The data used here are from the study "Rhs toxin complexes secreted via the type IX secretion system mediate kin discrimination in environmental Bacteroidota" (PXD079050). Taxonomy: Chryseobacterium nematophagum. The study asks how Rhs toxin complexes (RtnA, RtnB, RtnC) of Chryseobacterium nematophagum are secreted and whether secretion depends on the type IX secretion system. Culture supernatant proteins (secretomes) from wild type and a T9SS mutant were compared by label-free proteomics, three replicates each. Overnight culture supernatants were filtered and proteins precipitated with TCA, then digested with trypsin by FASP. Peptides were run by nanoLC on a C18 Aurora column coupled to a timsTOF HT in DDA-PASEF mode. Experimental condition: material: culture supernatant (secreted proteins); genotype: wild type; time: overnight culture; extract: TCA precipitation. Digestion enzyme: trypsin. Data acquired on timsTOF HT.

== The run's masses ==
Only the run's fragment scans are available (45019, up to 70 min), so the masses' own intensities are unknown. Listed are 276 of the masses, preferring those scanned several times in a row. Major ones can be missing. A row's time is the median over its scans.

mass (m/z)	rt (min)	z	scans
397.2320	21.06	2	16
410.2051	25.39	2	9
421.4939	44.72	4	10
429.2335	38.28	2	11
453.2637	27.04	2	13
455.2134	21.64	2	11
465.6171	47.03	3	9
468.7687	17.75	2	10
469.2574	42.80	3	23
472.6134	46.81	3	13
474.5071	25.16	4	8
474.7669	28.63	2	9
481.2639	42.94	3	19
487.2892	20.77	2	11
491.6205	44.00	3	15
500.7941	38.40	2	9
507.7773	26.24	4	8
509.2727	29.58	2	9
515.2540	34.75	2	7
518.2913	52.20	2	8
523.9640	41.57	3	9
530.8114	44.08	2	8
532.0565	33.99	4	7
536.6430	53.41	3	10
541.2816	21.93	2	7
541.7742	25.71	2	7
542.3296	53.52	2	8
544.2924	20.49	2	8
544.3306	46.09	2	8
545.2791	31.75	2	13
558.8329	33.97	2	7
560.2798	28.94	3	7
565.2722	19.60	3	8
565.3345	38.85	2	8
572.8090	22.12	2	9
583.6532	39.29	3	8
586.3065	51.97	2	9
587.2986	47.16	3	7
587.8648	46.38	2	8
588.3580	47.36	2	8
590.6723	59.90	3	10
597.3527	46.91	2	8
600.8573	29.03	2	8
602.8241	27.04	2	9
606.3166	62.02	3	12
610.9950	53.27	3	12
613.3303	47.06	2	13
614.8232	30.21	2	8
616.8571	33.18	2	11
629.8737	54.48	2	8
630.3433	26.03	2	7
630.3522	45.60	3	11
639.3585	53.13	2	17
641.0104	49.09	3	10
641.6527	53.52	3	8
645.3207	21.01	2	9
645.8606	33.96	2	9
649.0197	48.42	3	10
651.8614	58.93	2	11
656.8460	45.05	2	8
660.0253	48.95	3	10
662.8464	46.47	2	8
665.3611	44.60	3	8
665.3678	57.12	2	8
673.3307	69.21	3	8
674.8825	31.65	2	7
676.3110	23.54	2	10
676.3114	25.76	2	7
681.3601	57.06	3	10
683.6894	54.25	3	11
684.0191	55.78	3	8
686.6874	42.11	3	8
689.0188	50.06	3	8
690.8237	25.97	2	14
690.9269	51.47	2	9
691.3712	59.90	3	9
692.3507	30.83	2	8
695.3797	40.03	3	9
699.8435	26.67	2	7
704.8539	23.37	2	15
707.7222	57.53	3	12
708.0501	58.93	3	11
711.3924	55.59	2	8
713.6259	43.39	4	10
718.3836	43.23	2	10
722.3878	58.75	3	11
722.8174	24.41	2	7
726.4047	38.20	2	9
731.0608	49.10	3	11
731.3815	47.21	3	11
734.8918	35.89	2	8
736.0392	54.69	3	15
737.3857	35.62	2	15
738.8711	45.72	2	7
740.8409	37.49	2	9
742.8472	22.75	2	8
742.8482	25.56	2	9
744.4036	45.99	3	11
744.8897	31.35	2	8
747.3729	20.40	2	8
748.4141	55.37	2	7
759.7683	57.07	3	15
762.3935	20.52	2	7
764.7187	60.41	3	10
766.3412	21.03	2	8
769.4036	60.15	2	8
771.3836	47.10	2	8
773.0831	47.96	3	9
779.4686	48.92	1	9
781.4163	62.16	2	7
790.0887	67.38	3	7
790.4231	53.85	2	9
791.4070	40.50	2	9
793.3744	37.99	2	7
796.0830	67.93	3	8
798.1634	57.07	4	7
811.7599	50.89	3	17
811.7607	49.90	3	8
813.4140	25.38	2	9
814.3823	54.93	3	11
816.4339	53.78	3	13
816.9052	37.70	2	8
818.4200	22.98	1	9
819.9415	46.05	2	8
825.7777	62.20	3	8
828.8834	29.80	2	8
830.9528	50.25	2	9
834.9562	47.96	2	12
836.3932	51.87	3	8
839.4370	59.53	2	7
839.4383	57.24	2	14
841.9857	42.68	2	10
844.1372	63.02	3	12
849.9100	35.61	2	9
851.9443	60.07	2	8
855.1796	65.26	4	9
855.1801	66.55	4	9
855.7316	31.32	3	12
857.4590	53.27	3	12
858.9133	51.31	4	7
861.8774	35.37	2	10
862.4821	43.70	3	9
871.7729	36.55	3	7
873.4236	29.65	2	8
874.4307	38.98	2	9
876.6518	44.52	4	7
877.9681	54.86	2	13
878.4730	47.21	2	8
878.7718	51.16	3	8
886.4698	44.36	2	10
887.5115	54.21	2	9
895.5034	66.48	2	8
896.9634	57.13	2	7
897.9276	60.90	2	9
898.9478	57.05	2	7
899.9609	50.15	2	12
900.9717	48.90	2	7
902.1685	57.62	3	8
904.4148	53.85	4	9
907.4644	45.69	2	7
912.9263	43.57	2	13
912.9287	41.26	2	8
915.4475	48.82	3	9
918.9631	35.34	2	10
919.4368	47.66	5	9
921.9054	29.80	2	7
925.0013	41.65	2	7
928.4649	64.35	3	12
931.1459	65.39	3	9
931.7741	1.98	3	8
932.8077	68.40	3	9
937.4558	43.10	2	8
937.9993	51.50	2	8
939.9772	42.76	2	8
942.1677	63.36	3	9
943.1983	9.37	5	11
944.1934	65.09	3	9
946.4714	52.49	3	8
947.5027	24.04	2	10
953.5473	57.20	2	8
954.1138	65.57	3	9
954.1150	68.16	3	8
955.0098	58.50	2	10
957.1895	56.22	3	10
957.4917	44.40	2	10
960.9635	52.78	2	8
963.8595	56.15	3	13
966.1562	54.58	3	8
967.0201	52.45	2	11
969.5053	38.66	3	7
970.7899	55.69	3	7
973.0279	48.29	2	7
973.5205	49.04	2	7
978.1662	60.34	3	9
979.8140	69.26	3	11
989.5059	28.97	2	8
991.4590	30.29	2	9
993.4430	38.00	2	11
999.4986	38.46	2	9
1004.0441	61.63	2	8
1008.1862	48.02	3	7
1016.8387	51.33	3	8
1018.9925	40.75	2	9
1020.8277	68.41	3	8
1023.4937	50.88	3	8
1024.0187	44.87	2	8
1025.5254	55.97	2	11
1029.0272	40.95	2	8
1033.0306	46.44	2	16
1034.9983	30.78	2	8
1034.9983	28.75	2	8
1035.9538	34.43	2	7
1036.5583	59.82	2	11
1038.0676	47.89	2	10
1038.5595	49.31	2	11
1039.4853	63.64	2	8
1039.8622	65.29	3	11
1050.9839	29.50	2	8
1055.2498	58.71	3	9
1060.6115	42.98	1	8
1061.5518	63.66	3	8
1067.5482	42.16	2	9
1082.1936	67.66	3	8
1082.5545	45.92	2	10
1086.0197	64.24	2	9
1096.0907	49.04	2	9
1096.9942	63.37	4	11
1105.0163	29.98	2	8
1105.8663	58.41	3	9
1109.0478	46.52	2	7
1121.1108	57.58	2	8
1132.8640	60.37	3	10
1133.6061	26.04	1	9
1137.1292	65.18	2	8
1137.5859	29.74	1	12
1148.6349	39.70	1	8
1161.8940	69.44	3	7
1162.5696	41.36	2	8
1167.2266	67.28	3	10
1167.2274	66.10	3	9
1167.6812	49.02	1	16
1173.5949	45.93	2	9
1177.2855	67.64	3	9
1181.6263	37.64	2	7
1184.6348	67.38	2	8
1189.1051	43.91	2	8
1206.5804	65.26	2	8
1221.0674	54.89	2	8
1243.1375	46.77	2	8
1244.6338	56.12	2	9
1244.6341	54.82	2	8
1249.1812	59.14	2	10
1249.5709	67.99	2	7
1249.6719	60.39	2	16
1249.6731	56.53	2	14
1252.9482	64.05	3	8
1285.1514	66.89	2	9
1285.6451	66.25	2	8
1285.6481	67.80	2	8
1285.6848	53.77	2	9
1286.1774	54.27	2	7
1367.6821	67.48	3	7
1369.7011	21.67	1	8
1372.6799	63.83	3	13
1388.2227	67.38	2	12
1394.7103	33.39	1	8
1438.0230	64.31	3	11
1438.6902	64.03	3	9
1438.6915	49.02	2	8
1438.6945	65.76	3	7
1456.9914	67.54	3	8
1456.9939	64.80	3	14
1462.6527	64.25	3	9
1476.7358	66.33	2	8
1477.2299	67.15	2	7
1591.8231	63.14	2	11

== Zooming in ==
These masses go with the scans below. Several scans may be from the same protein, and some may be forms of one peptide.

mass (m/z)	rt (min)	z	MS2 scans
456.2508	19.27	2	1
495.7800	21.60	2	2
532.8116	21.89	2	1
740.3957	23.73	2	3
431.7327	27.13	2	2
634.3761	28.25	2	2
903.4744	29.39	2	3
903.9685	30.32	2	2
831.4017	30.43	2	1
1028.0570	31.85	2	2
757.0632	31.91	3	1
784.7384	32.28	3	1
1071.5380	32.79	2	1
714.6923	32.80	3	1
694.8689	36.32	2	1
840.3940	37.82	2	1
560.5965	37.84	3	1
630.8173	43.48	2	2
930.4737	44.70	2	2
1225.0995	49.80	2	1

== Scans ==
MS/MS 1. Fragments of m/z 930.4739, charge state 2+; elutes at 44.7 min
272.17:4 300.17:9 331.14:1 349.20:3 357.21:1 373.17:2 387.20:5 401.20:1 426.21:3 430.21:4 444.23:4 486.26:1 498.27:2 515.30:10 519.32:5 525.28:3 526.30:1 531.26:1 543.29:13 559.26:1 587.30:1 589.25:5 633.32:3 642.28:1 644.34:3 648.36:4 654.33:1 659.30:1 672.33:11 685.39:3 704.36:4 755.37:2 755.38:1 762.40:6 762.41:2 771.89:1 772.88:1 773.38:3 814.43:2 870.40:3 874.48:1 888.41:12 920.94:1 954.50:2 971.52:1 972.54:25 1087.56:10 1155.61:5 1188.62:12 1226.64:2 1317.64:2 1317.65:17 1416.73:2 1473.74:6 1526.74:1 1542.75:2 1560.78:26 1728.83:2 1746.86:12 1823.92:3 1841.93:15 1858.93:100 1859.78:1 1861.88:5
Peak identities:
349.20	y3
519.32	y5
648.36	y6
762.40	y7
972.54	y9
1087.56	y10
1188.62	y11
1317.65	y12
1416.73	y13
1473.74	y14
1560.78	y15
1746.86	y16
300.17	b2
387.20	b3
444.23	b4
543.29	b5
672.33	b6
773.38	b7
888.41	b8
1542.75	y15-18
771.89	y15-18(2+)
1728.83	y16-18
426.21	b4-18
525.28	b5-18
654.33	b6-18
755.37	b7-18
870.40	b8-18
272.17	a2
515.30	a5
644.34	a6
331.14	int(WSG)
373.17	int(SGVE)
401.20	int(EGLT)
430.21	int(WSGV)
Potential peptides: {"IWSGVETDPLNEGLTTK": 0.99}
From: Teneurin-like YD-shell domain-containing protein (D1632_10710, A0A3M7LBY0)

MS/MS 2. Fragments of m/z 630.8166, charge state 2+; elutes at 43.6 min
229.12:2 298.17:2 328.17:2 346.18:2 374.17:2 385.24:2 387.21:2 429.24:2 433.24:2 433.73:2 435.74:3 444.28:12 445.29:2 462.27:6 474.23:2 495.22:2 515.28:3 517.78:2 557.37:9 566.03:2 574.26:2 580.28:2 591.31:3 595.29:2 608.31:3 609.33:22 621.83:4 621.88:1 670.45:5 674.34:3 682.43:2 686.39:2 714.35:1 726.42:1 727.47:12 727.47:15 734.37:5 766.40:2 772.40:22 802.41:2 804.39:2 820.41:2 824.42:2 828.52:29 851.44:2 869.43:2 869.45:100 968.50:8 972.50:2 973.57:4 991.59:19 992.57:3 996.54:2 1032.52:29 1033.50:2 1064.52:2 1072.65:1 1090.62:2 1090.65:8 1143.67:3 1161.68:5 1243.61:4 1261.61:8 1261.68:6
Peak identities:
462.27	y4
609.33	y5
772.40	y6
869.45	y7
1032.52	y8
229.12	b2
851.44	y7-18
374.17	b3-18
495.22	int(PYFS)
Potential peptides: {"EVYPYFSLSR": 0.99}
From: Teneurin-like YD-shell domain-containing protein (D1632_10710, A0A3M7LBY0)
Probable co-eluting peptide: VAVYTGILPVTK [z=2] - b4 433.24, y4 444.28, y5 557.37, b6 591.31, y6 670.45, y7 727.47, y8 828.52, y9 991.59, y10 1090.65, y11 1161.68

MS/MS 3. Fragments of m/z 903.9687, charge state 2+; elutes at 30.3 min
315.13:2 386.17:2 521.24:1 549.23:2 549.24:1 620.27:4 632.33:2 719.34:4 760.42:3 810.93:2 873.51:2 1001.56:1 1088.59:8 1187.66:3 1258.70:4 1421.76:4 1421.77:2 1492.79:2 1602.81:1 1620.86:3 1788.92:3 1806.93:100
Peak identities:
632.33	y5
760.42	y6
873.51	y7
1001.56	y8
1088.59	y9
1187.66	y10
1258.70	y11
1421.77	y12
1492.79	y13
1620.86	y14
810.93	y14(2+)
315.13	b3
386.17	b4
549.23	b5
620.27	b6
719.34	b7
521.24	a5
1806.93	prec
Potential peptides: {"ADQAYAVSQLKQ(deam)ENIK": 0.65, "ADQAYAVSQLKQEN(deam)IK": 0.30}
From: Teneurin-like YD-shell domain-containing protein (D1632_10710, A0A3M7LBY0)

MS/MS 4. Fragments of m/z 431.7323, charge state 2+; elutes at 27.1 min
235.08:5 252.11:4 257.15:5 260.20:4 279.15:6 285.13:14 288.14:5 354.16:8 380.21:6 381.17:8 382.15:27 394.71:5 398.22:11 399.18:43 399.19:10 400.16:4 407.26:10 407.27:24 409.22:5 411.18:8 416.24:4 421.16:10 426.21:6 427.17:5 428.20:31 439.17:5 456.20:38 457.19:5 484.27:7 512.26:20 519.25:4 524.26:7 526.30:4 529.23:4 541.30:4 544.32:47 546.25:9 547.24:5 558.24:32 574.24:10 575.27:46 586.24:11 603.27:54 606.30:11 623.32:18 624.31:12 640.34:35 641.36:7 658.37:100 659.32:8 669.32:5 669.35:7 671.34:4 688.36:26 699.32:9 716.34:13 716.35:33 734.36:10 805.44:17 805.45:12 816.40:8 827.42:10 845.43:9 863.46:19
Peak identities:
260.20	y2
407.26	y3
544.32	y4
658.37	y5
805.44	y6
456.20	b4
603.27	b5
716.35	b6
394.71	y6-17(2+)
439.17	b4-17
586.24	b5-17
699.32	b6-17
428.20	a4
575.27	a5
688.36	a6
398.22	int(HFL)
399.18	int(FNH)
512.26	int(NHFL)
546.25	int(FNHF)
Potential peptides: {"GFNHFLK": 0.99}
From: Teneurin-like YD-shell domain-containing protein (D1632_10710, A0A3M7LBY0)

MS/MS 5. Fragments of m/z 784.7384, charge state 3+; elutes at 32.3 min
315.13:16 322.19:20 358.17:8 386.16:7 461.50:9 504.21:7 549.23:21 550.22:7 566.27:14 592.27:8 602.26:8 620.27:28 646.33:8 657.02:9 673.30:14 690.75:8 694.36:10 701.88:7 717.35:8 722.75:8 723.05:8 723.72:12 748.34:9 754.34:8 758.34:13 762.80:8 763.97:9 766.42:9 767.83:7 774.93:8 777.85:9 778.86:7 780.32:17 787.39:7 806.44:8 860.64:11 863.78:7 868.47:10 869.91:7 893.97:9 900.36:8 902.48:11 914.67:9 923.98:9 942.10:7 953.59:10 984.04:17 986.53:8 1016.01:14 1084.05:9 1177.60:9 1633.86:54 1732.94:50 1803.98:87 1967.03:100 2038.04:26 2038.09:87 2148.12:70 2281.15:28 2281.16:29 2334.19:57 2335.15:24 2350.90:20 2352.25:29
Peak identities:
322.19	y2
806.44	y6
1177.60	y9
1633.86	y13
1732.94	y14
1803.98	y15
902.48	y15(2+)
1967.03	y16
2038.09	y17
2281.15	y19
315.13	b3
386.16	b4
549.23	b5
620.27	b6
1016.01	b18(2+)
893.97	y15-17(2+)
2148.12	y18-18
602.26	b6-18
358.17	a4
592.27	a6
Potential peptides: {"ADQAYAVSQLKQENIKQDFR": 0.90}
From: Teneurin-like YD-shell domain-containing protein (D1632_10710, A0A3M7LBY0)

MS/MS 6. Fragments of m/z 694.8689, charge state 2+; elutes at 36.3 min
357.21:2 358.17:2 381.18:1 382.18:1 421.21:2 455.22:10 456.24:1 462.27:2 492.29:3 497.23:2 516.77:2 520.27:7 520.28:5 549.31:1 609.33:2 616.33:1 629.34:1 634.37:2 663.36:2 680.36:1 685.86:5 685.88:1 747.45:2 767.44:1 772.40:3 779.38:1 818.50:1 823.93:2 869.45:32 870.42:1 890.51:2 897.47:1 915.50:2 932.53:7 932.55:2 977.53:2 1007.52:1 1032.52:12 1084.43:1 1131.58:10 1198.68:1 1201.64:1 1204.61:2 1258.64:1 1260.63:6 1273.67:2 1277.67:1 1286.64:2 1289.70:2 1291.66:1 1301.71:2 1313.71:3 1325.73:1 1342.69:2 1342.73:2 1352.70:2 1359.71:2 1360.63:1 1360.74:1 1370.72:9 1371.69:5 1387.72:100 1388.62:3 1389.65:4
Relative to scan 2, this peptide measures about 128.10 Da heavier. Shared peaks include scan 2's y4, y5, y6, y7 and y8. Moved by the same mass: scan 2's b2 to 357.21 (b3 here).
Peak identities:
462.27	y4
609.33	y5
772.40	y6
869.45	y7
1032.52	y8
516.77	y8(2+)
1131.58	y9
1260.63	y10
357.21	b3
520.27	b4
382.18	b6-17(2+)
455.22	b7-18(2+)
492.29	a4
685.86	prec-18(2+)
Potential peptides: {"KEVYPYFSLSR": 0.99}
From: Teneurin-like YD-shell domain-containing protein (D1632_10710, A0A3M7LBY0)

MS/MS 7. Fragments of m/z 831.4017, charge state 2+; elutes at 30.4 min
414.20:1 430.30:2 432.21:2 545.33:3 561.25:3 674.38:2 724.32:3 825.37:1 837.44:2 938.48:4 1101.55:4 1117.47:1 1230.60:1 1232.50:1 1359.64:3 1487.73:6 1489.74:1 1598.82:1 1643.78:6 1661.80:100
Peak identities:
430.30	y4
545.33	y5
674.38	y6
837.44	y7
938.48	y8
1101.55	y9
1230.60	y10
1359.64	y11
1487.73	y12
432.21	b4
561.25	b5
724.32	b6
825.37	b7
1117.47	b9
1232.50	b10
414.20	b4-18
1661.80	prec
Potential peptides: {"SSKEEYTYEN(deam)GLLK": 0.99}
From: Teneurin-like YD-shell domain-containing protein (D1632_10710, A0A3M7LBY0)

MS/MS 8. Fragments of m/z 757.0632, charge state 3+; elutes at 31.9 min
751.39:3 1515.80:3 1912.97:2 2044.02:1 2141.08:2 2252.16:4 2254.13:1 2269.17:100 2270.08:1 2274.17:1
Peak identities:
1912.97	y18
2141.08	y20
751.39	prec-17(3+)
2269.17	prec
Potential peptides: {"KVETSVSGLTTTEKELNGYGR": 0.60}
From: Teneurin-like YD-shell domain-containing protein (D1632_10710, A0A3M7LBY0), if the peptide is right

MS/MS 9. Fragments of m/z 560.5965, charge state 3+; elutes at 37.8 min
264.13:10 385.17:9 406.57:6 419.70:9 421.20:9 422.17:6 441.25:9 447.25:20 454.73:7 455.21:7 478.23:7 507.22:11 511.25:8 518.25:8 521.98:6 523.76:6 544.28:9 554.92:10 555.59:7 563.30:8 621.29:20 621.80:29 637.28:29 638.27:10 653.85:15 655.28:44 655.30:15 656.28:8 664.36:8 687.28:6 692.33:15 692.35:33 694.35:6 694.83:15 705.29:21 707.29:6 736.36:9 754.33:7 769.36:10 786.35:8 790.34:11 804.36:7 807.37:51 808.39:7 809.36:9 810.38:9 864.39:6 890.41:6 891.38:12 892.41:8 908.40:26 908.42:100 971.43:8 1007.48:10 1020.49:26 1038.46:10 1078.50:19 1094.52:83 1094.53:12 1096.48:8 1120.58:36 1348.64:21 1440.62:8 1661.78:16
Peak identities:
447.25	y4
692.35	y6
807.37	y7
908.42	y8
1007.48	y9
1094.52	y10
621.29	y11(2+)
694.83	y12(2+)
544.28	y5-17
790.34	y7-17
890.41	y8-18
891.38	y8-17
422.17	b3-17
655.28	b5-18
656.28	b5-17
264.13	a2
554.92	prec-17(3+)
621.80	y11(2+) iso1
Potential peptides: {"QYFFSVTDMNKDGK": 0.99}
From: Teneurin-like YD-shell domain-containing protein (D1632_10710, A0A3M7LBY0)

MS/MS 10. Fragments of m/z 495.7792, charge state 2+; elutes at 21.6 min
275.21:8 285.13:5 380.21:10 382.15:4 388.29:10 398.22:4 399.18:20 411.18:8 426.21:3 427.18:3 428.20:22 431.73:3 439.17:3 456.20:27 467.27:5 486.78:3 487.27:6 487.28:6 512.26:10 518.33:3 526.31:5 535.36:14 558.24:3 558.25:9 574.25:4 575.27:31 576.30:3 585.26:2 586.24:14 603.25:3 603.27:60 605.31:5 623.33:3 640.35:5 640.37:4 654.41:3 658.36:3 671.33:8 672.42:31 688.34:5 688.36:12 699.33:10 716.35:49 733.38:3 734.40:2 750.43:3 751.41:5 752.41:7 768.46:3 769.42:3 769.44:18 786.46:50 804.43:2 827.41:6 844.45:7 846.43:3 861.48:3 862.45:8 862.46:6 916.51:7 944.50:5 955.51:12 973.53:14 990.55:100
Relative to scan 4, the neutral mass is about 128.09 Da heavier. The peaks in common include scan 4's b4, b5 and b6. Shifted by that mass: that scan's y2 to 388.29 (y3 here), y3 to 535.36 (y4 here), y4 to 672.42 (y5 here), y5 to 786.46 (y6 here).
Peak identities:
275.21	y2
388.29	y3
535.36	y4
672.42	y5
786.46	y6
467.27	y7(2+)
456.20	b4
603.27	b5
716.35	b6
844.45	b7
518.33	y4-17
769.44	y6-17
916.51	y7-17
439.17	b4-17
585.26	b5-18
586.24	b5-17
699.33	b6-17
827.41	b7-17
428.20	a4
575.27	a5
688.36	a6
486.78	prec-18(2+)
487.27	prec-17(2+)
990.55	prec
398.22	int(HFL)
399.18	int(FNH)
512.26	int(NHFL)
526.31	int(HFLK)
Potential peptides: {"GFNHFLKK": 0.99}
From: Teneurin-like YD-shell domain-containing protein (D1632_10710, A0A3M7LBY0)

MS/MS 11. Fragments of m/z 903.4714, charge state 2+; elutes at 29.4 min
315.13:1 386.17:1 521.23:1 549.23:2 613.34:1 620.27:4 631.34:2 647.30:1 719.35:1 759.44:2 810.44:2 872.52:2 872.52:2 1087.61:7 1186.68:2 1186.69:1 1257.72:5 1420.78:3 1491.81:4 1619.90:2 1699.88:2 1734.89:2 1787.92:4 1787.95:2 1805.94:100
Compared with scan 5, the neutral mass is about 546.27 Da lighter. Recurring here: scan 5's b3, b4, b5 and b6. Moved by the same mass: that scan's y9 to 631.34 (y5 here), y13 to 1087.61 (y9 here), y14 to 1186.68 (y10 here), y15 to 1257.72 (y11 here), y16 to 1420.78 (y12 here).
Peak identities:
631.34	y5
759.44	y6
872.52	y7
1087.61	y9
1186.68	y10
1257.72	y11
1420.78	y12
1491.81	y13
1619.90	y14
810.44	y14(2+)
1734.89	y15
315.13	b3
386.17	b4
549.23	b5
620.27	b6
719.35	b7
613.34	y5-18
521.23	a5
1805.94	prec
Potential peptides: {"ADQAYAVSQLKQENIK": 0.99}
From: Teneurin-like YD-shell domain-containing protein (D1632_10710, A0A3M7LBY0)

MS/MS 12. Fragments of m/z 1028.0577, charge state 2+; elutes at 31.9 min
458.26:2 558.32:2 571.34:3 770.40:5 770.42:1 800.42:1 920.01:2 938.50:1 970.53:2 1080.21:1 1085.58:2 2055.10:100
Peak identities:
558.32	y5
770.40	y7
1085.58	y10
920.01	y18(2+)
458.26	b4
571.34	b5
800.42	b8
970.53	b10
2055.10	prec
Potential peptides: {"TDKLIGGN(deam)AVTTIPDADKPK": 0.85}
From: Teneurin-like YD-shell domain-containing protein (D1632_10710, A0A3M7LBY0)

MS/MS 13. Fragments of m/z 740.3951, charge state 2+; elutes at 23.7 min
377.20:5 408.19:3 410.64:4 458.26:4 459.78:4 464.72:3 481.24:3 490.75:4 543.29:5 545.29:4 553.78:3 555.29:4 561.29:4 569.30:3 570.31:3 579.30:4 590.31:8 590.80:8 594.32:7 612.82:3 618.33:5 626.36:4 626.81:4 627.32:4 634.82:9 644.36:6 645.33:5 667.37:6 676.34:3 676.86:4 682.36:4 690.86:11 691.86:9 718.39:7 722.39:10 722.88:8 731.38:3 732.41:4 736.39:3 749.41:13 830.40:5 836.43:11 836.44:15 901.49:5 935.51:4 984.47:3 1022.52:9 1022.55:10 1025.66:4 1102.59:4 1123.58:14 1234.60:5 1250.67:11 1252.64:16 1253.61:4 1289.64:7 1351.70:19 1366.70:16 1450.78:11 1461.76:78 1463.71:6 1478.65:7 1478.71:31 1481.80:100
Peak identities:
377.20	y3
579.30	y5
749.41	y7
836.44	y8
935.51	y9
1022.55	y10
1123.58	y11
1252.64	y12
626.81	y12(2+)
1351.70	y13
676.34	y13(2+)
458.26	b4
545.29	b5
644.36	b6
901.49	b9
561.29	y5-18
553.78	y11-17(2+)
1234.60	y12-18
626.36	b6-18
543.29	b11-18(2+)
594.32	b12-17(2+)
627.32	y12(2+) iso1
Potential peptides: {"KVETSVSGLTTTEK": 0.99}
From: Teneurin-like YD-shell domain-containing protein (D1632_10710, A0A3M7LBY0)

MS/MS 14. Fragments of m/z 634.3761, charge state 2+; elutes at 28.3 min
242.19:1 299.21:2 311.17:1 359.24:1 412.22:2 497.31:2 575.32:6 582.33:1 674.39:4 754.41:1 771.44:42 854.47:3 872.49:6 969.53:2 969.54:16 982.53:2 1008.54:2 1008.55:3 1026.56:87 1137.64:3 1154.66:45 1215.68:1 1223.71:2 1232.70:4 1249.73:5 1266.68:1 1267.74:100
Peak identities:
359.24	y3
575.32	y5
674.39	y6
771.44	y7
872.49	y8
969.54	y9
1026.56	y10
1154.66	y11
242.19	b2
299.21	b3
497.31	b5
754.41	y7-17
854.47	y8-18
1008.55	y10-18
1267.74	prec
Potential peptides: {"IKGPTPVSELAR": 0.99}
From: Teneurin-like YD-shell domain-containing protein (D1632_10710, A0A3M7LBY0)

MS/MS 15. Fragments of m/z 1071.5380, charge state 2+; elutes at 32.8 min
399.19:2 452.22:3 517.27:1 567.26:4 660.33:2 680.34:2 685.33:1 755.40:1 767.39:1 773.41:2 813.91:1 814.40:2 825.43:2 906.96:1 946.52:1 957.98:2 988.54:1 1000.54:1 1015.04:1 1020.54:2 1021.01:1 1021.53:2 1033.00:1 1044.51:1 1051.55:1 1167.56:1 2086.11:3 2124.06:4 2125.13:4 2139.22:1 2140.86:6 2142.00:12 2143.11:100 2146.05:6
Peak identities:
452.22	y4
567.26	y5
680.34	y6
1167.56	y10
685.33	y12(2+)
813.91	y15(2+)
906.96	y17(2+)
660.33	b7
773.41	b8
399.19	b4-18
755.40	b8-18
Potential peptides: {"VETSVSGLTTTEKELN(deam)GYGR": 0.90}
From: Teneurin-like YD-shell domain-containing protein (D1632_10710, A0A3M7LBY0)

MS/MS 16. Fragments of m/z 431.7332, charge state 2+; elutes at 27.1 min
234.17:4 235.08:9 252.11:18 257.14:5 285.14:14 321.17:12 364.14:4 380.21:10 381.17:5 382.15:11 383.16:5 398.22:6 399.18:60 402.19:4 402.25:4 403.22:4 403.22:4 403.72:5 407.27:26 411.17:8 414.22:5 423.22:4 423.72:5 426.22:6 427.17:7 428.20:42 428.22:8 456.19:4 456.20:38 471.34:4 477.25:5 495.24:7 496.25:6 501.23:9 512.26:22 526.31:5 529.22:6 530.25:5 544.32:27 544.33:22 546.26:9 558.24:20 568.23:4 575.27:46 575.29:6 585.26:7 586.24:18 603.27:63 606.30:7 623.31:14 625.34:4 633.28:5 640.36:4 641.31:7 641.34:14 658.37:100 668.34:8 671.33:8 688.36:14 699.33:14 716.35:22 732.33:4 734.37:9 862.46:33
The same precursor as scan 4 and at about the same time. Recurring here: scan 4's b4, b5, b6, y3, y4 and y5.
Peak identities:
407.27	y3
544.32	y4
658.37	y5
403.22	y6(2+)
456.20	b4
603.27	b5
716.35	b6
526.31	y4-18
641.34	y5-17
321.17	y5-17(2+)
585.26	b5-18
586.24	b5-17
699.33	b6-17
428.20	a4
575.27	a5
688.36	a6
423.22	prec-17(2+)
862.46	prec
398.22	int(HFL)
399.18	int(FNH)
512.26	int(NHFL)
Potential peptides: {"GFNHFLK": 0.99}
From: Teneurin-like YD-shell domain-containing protein (D1632_10710, A0A3M7LBY0)

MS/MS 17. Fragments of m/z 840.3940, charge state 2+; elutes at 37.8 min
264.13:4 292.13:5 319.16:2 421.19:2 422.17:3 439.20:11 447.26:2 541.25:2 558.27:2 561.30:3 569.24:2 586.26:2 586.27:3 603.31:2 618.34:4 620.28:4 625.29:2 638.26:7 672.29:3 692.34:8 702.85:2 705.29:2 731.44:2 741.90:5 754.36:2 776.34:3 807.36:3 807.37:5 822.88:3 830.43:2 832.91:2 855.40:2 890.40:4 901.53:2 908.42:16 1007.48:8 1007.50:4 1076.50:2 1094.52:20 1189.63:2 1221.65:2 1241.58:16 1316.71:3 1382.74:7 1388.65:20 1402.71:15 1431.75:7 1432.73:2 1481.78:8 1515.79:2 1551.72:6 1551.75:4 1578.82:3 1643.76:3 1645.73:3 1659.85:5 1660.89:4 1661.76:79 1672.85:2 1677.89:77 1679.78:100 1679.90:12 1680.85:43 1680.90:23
The same neutral mass as scan 9, in a different charge state and at about the same time. Recurring here: scan 9's y4, y6, y7, y8, y9 and y10.
Peak identities:
319.16	y3
447.26	y4
561.30	y5
692.34	y6
807.36	y7
908.42	y8
1007.48	y9
1094.52	y10
1241.58	y11
1388.65	y12
1551.72	y13
292.13	b2
439.20	b3
586.27	b4
890.40	y8-18
1076.50	y10-18
421.19	b3-18
422.17	b3-17
569.24	b4-17
754.36	b6-18
855.40	b7-18
264.13	a2
558.27	a4
1679.78	prec
Potential peptides: {"QYFFSVTDMNKDGK": 0.99}
From: Teneurin-like YD-shell domain-containing protein (D1632_10710, A0A3M7LBY0)

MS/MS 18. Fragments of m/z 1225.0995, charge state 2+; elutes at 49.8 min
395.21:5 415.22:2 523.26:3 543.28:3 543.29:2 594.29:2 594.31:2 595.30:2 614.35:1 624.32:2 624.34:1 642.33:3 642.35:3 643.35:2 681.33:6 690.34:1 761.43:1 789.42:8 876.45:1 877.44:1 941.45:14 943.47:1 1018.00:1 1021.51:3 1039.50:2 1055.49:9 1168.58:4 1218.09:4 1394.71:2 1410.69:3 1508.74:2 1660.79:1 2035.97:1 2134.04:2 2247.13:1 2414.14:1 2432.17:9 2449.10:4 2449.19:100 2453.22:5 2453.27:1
Peak identities:
395.21	y3
523.26	y4
594.29	y5
681.33	y6
941.45	y8
1055.49	y9
1168.58	y10
1410.69	y12
1660.79	y14
1018.00	y17(2+)
2134.04	y18
2247.13	y19
415.22	b4
543.28	b5
642.35	b6
789.42	b7
876.45	b8
1039.50	b9
1394.71	b12
1508.74	b13
624.34	b6-18
1021.51	b9-18
614.35	a6
2449.19	prec
877.44	b8 iso1
Potential peptides: {"SDIVQVFSYNQINPYSAQGYR": 0.99}
From: Teneurin-like YD-shell domain-containing protein (D1632_10710, A0A3M7LBY0)

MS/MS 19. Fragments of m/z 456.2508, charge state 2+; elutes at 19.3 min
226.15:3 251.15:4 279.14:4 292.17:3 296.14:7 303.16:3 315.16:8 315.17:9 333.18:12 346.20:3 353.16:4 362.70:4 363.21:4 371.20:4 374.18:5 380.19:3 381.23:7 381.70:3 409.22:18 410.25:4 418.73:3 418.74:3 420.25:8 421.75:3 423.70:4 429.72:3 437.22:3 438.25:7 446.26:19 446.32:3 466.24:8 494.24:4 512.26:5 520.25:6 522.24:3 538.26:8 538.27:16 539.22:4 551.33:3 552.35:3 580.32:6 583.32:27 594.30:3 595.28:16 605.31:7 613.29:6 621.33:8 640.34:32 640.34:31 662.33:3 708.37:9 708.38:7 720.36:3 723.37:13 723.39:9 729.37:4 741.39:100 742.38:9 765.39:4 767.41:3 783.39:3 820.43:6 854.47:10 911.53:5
Peak identities:
333.18	y3
446.26	y4
583.32	y5
640.34	y6
741.39	y7
371.20	y7(2+)
854.47	y8
466.24	b5
708.37	b7
765.39	b8
418.73	y8-18(2+)
438.25	a5
296.14	int(TGH)
380.19	int(HLQ(deam))
409.22	int(LTGH)
437.22	int(GHLQ(deam))
Potential peptides: {"GLTGHLQ(deam)GK": 0.99}
From: Teneurin-like YD-shell domain-containing protein (D1632_10710, A0A3M7LBY0)

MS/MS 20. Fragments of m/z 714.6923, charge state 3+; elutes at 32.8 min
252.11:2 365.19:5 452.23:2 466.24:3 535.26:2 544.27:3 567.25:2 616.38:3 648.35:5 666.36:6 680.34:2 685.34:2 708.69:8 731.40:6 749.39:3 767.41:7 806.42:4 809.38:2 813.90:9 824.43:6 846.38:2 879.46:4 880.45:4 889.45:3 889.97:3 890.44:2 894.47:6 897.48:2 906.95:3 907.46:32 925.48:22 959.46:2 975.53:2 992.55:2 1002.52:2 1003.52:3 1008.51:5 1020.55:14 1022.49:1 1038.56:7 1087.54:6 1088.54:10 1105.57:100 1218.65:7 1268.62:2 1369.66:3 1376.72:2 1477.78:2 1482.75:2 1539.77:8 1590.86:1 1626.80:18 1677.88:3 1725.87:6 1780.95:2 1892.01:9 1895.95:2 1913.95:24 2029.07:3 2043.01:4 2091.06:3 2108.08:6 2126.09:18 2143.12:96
Same neutral mass as scan 15, in a different charge state and at about the same time. The peaks in common include scan 15's y4, y5, y6, y12(2+), y15(2+) and y17(2+).
Peak identities:
452.23	y4
567.25	y5
680.34	y6
809.38	y7
1268.62	y11
1369.66	y12
685.34	y12(2+)
1482.75	y13
1539.77	y14
1626.80	y15
813.90	y15(2+)
1725.87	y16
906.95	y17(2+)
1913.95	y18
2043.01	y19
1895.95	y18-18
708.69	prec-18(3+)
Potential peptides: {"VETSVSGLTTTEKELN(deam)GYGR": 0.98}
From: Teneurin-like YD-shell domain-containing protein (D1632_10710, A0A3M7LBY0)

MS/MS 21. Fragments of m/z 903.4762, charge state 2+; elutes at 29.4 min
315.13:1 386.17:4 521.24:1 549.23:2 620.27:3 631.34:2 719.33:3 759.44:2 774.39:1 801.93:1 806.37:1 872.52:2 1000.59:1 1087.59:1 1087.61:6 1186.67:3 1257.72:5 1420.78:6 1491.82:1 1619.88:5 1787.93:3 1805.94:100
Same precursor as scan 11 and at about the same time. Recurring here: scan 11's y6, y7, y9, y10, y11, y12, y13 and y14.
Peak identities:
631.34	y5
759.44	y6
872.52	y7
1000.59	y8
1087.61	y9
1186.67	y10
1257.72	y11
1420.78	y12
1491.82	y13
1619.88	y14
315.13	b3
386.17	b4
549.23	b5
620.27	b6
719.33	b7
806.37	b8
801.93	y14-17(2+)
521.24	a5
1805.94	prec
Potential peptides: {"ADQAYAVSQLKQENIK": 0.99}
From: Teneurin-like YD-shell domain-containing protein (D1632_10710, A0A3M7LBY0)

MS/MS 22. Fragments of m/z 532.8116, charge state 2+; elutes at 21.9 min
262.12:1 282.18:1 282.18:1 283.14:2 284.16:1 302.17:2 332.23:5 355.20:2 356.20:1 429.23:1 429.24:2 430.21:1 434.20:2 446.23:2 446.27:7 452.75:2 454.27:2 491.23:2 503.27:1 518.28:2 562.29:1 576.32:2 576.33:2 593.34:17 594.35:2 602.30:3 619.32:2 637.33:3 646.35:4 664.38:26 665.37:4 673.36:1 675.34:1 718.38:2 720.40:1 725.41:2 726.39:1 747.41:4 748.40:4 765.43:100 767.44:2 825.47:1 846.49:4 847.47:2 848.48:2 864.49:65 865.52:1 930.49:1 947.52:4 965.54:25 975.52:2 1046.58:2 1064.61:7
Peak identities:
332.23	y3
446.27	y4
593.34	y5
664.38	y6
765.43	y7
864.49	y8
965.54	y9
429.24	y4-17
576.32	y5-17
747.41	y7-18
748.40	y7-17
846.49	y8-18
847.47	y8-17
947.52	y9-18
282.18	b3-18
454.27	b5-18
1064.61	prec
262.12	int(FN)
302.17	int(TVT)
434.20	int(TAFN)
Potential peptides: {"VTVTAFNGKK": 0.99}
From: Teneurin-like YD-shell domain-containing protein (D1632_10710, A0A3M7LBY0)

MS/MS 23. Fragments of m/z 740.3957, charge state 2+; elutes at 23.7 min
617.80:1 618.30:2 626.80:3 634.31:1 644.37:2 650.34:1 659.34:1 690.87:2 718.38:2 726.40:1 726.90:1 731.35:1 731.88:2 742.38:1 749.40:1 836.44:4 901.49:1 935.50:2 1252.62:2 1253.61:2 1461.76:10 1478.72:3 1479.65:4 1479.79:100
The same precursor as scan 13 and at about the same time. Recurring here: that scan's b6, b9, y7, y8, y9 and y12.
Peak identities:
749.40	y7
836.44	y8
935.50	y9
1252.62	y12
644.37	b6
901.49	b9
618.30	y12-17(2+)
731.88	prec-17(2+)
1479.79	prec
Potential peptides: {"KVETSVSGLTTTEK": 0.90}
From: Teneurin-like YD-shell domain-containing protein (D1632_10710, A0A3M7LBY0)

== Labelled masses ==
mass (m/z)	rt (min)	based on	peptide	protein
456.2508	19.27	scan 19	GLTGHLQ(deam)GK	Teneurin-like YD-shell domain-containing protein (A0A3M7LBY0)
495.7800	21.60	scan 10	GFNHFLKK	Teneurin-like YD-shell domain-containing protein (A0A3M7LBY0)
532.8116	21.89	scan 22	VTVTAFNGKK	Teneurin-like YD-shell domain-containing protein (A0A3M7LBY0)
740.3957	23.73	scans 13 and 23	KVETSVSGLTTTEK	Teneurin-like YD-shell domain-containing protein (A0A3M7LBY0)
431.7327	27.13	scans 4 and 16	GFNHFLK	Teneurin-like YD-shell domain-containing protein (A0A3M7LBY0)
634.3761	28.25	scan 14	IKGPTPVSELAR	Teneurin-like YD-shell domain-containing protein (A0A3M7LBY0)
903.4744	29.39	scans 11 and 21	ADQAYAVSQLKQENIK	Teneurin-like YD-shell domain-containing protein (A0A3M7LBY0)
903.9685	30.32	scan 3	ADQAYAVSQLKQ(deam)ENIK (site uncertain)	Teneurin-like YD-shell domain-containing protein (A0A3M7LBY0)
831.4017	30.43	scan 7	SSKEEYTYEN(deam)GLLK	Teneurin-like YD-shell domain-containing protein (A0A3M7LBY0)
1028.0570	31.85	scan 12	TDKLIGGN(deam)AVTTIPDADKPK	Teneurin-like YD-shell domain-containing protein (A0A3M7LBY0)
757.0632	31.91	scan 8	KVETSVSGLTTTEKELNGYGR (uncertain)	Teneurin-like YD-shell domain-containing protein (A0A3M7LBY0), if the peptide is right
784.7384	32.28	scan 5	ADQAYAVSQLKQENIKQDFR	Teneurin-like YD-shell domain-containing protein (A0A3M7LBY0)
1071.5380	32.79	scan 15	VETSVSGLTTTEKELN(deam)GYGR	Teneurin-like YD-shell domain-containing protein (A0A3M7LBY0)
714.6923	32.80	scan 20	VETSVSGLTTTEKELN(deam)GYGR	Teneurin-like YD-shell domain-containing protein (A0A3M7LBY0)
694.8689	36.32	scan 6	KEVYPYFSLSR	Teneurin-like YD-shell domain-containing protein (A0A3M7LBY0)
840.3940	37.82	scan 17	QYFFSVTDMNKDGK	Teneurin-like YD-shell domain-containing protein (A0A3M7LBY0)
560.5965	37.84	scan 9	QYFFSVTDMNKDGK	Teneurin-like YD-shell domain-containing protein (A0A3M7LBY0)
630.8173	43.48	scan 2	EVYPYFSLSR	Teneurin-like YD-shell domain-containing protein (A0A3M7LBY0)
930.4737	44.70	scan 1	IWSGVETDPLNEGLTTK	Teneurin-like YD-shell domain-containing protein (A0A3M7LBY0)
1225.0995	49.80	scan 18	SDIVQVFSYNQINPYSAQGYR	Teneurin-like YD-shell domain-containing protein (A0A3M7LBY0)

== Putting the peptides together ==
- Scans 1, 2, 3, 4, 5, 6, 7, 9, 10, 11, 12, 13, 14, 15, 16, 17, 18, 19, 20, 21, 22 and 23: 16 peptides of Teneurin-like YD-shell domain-containing protein (D1632_10710, A0A3M7LBY0). These scans cover residues 6-13, 35-69, 140-151, 185-215, 218-226, 249-265, 299-318, 402-415 and 610-639 of its 1336 residues. Scan 8 may belong here too.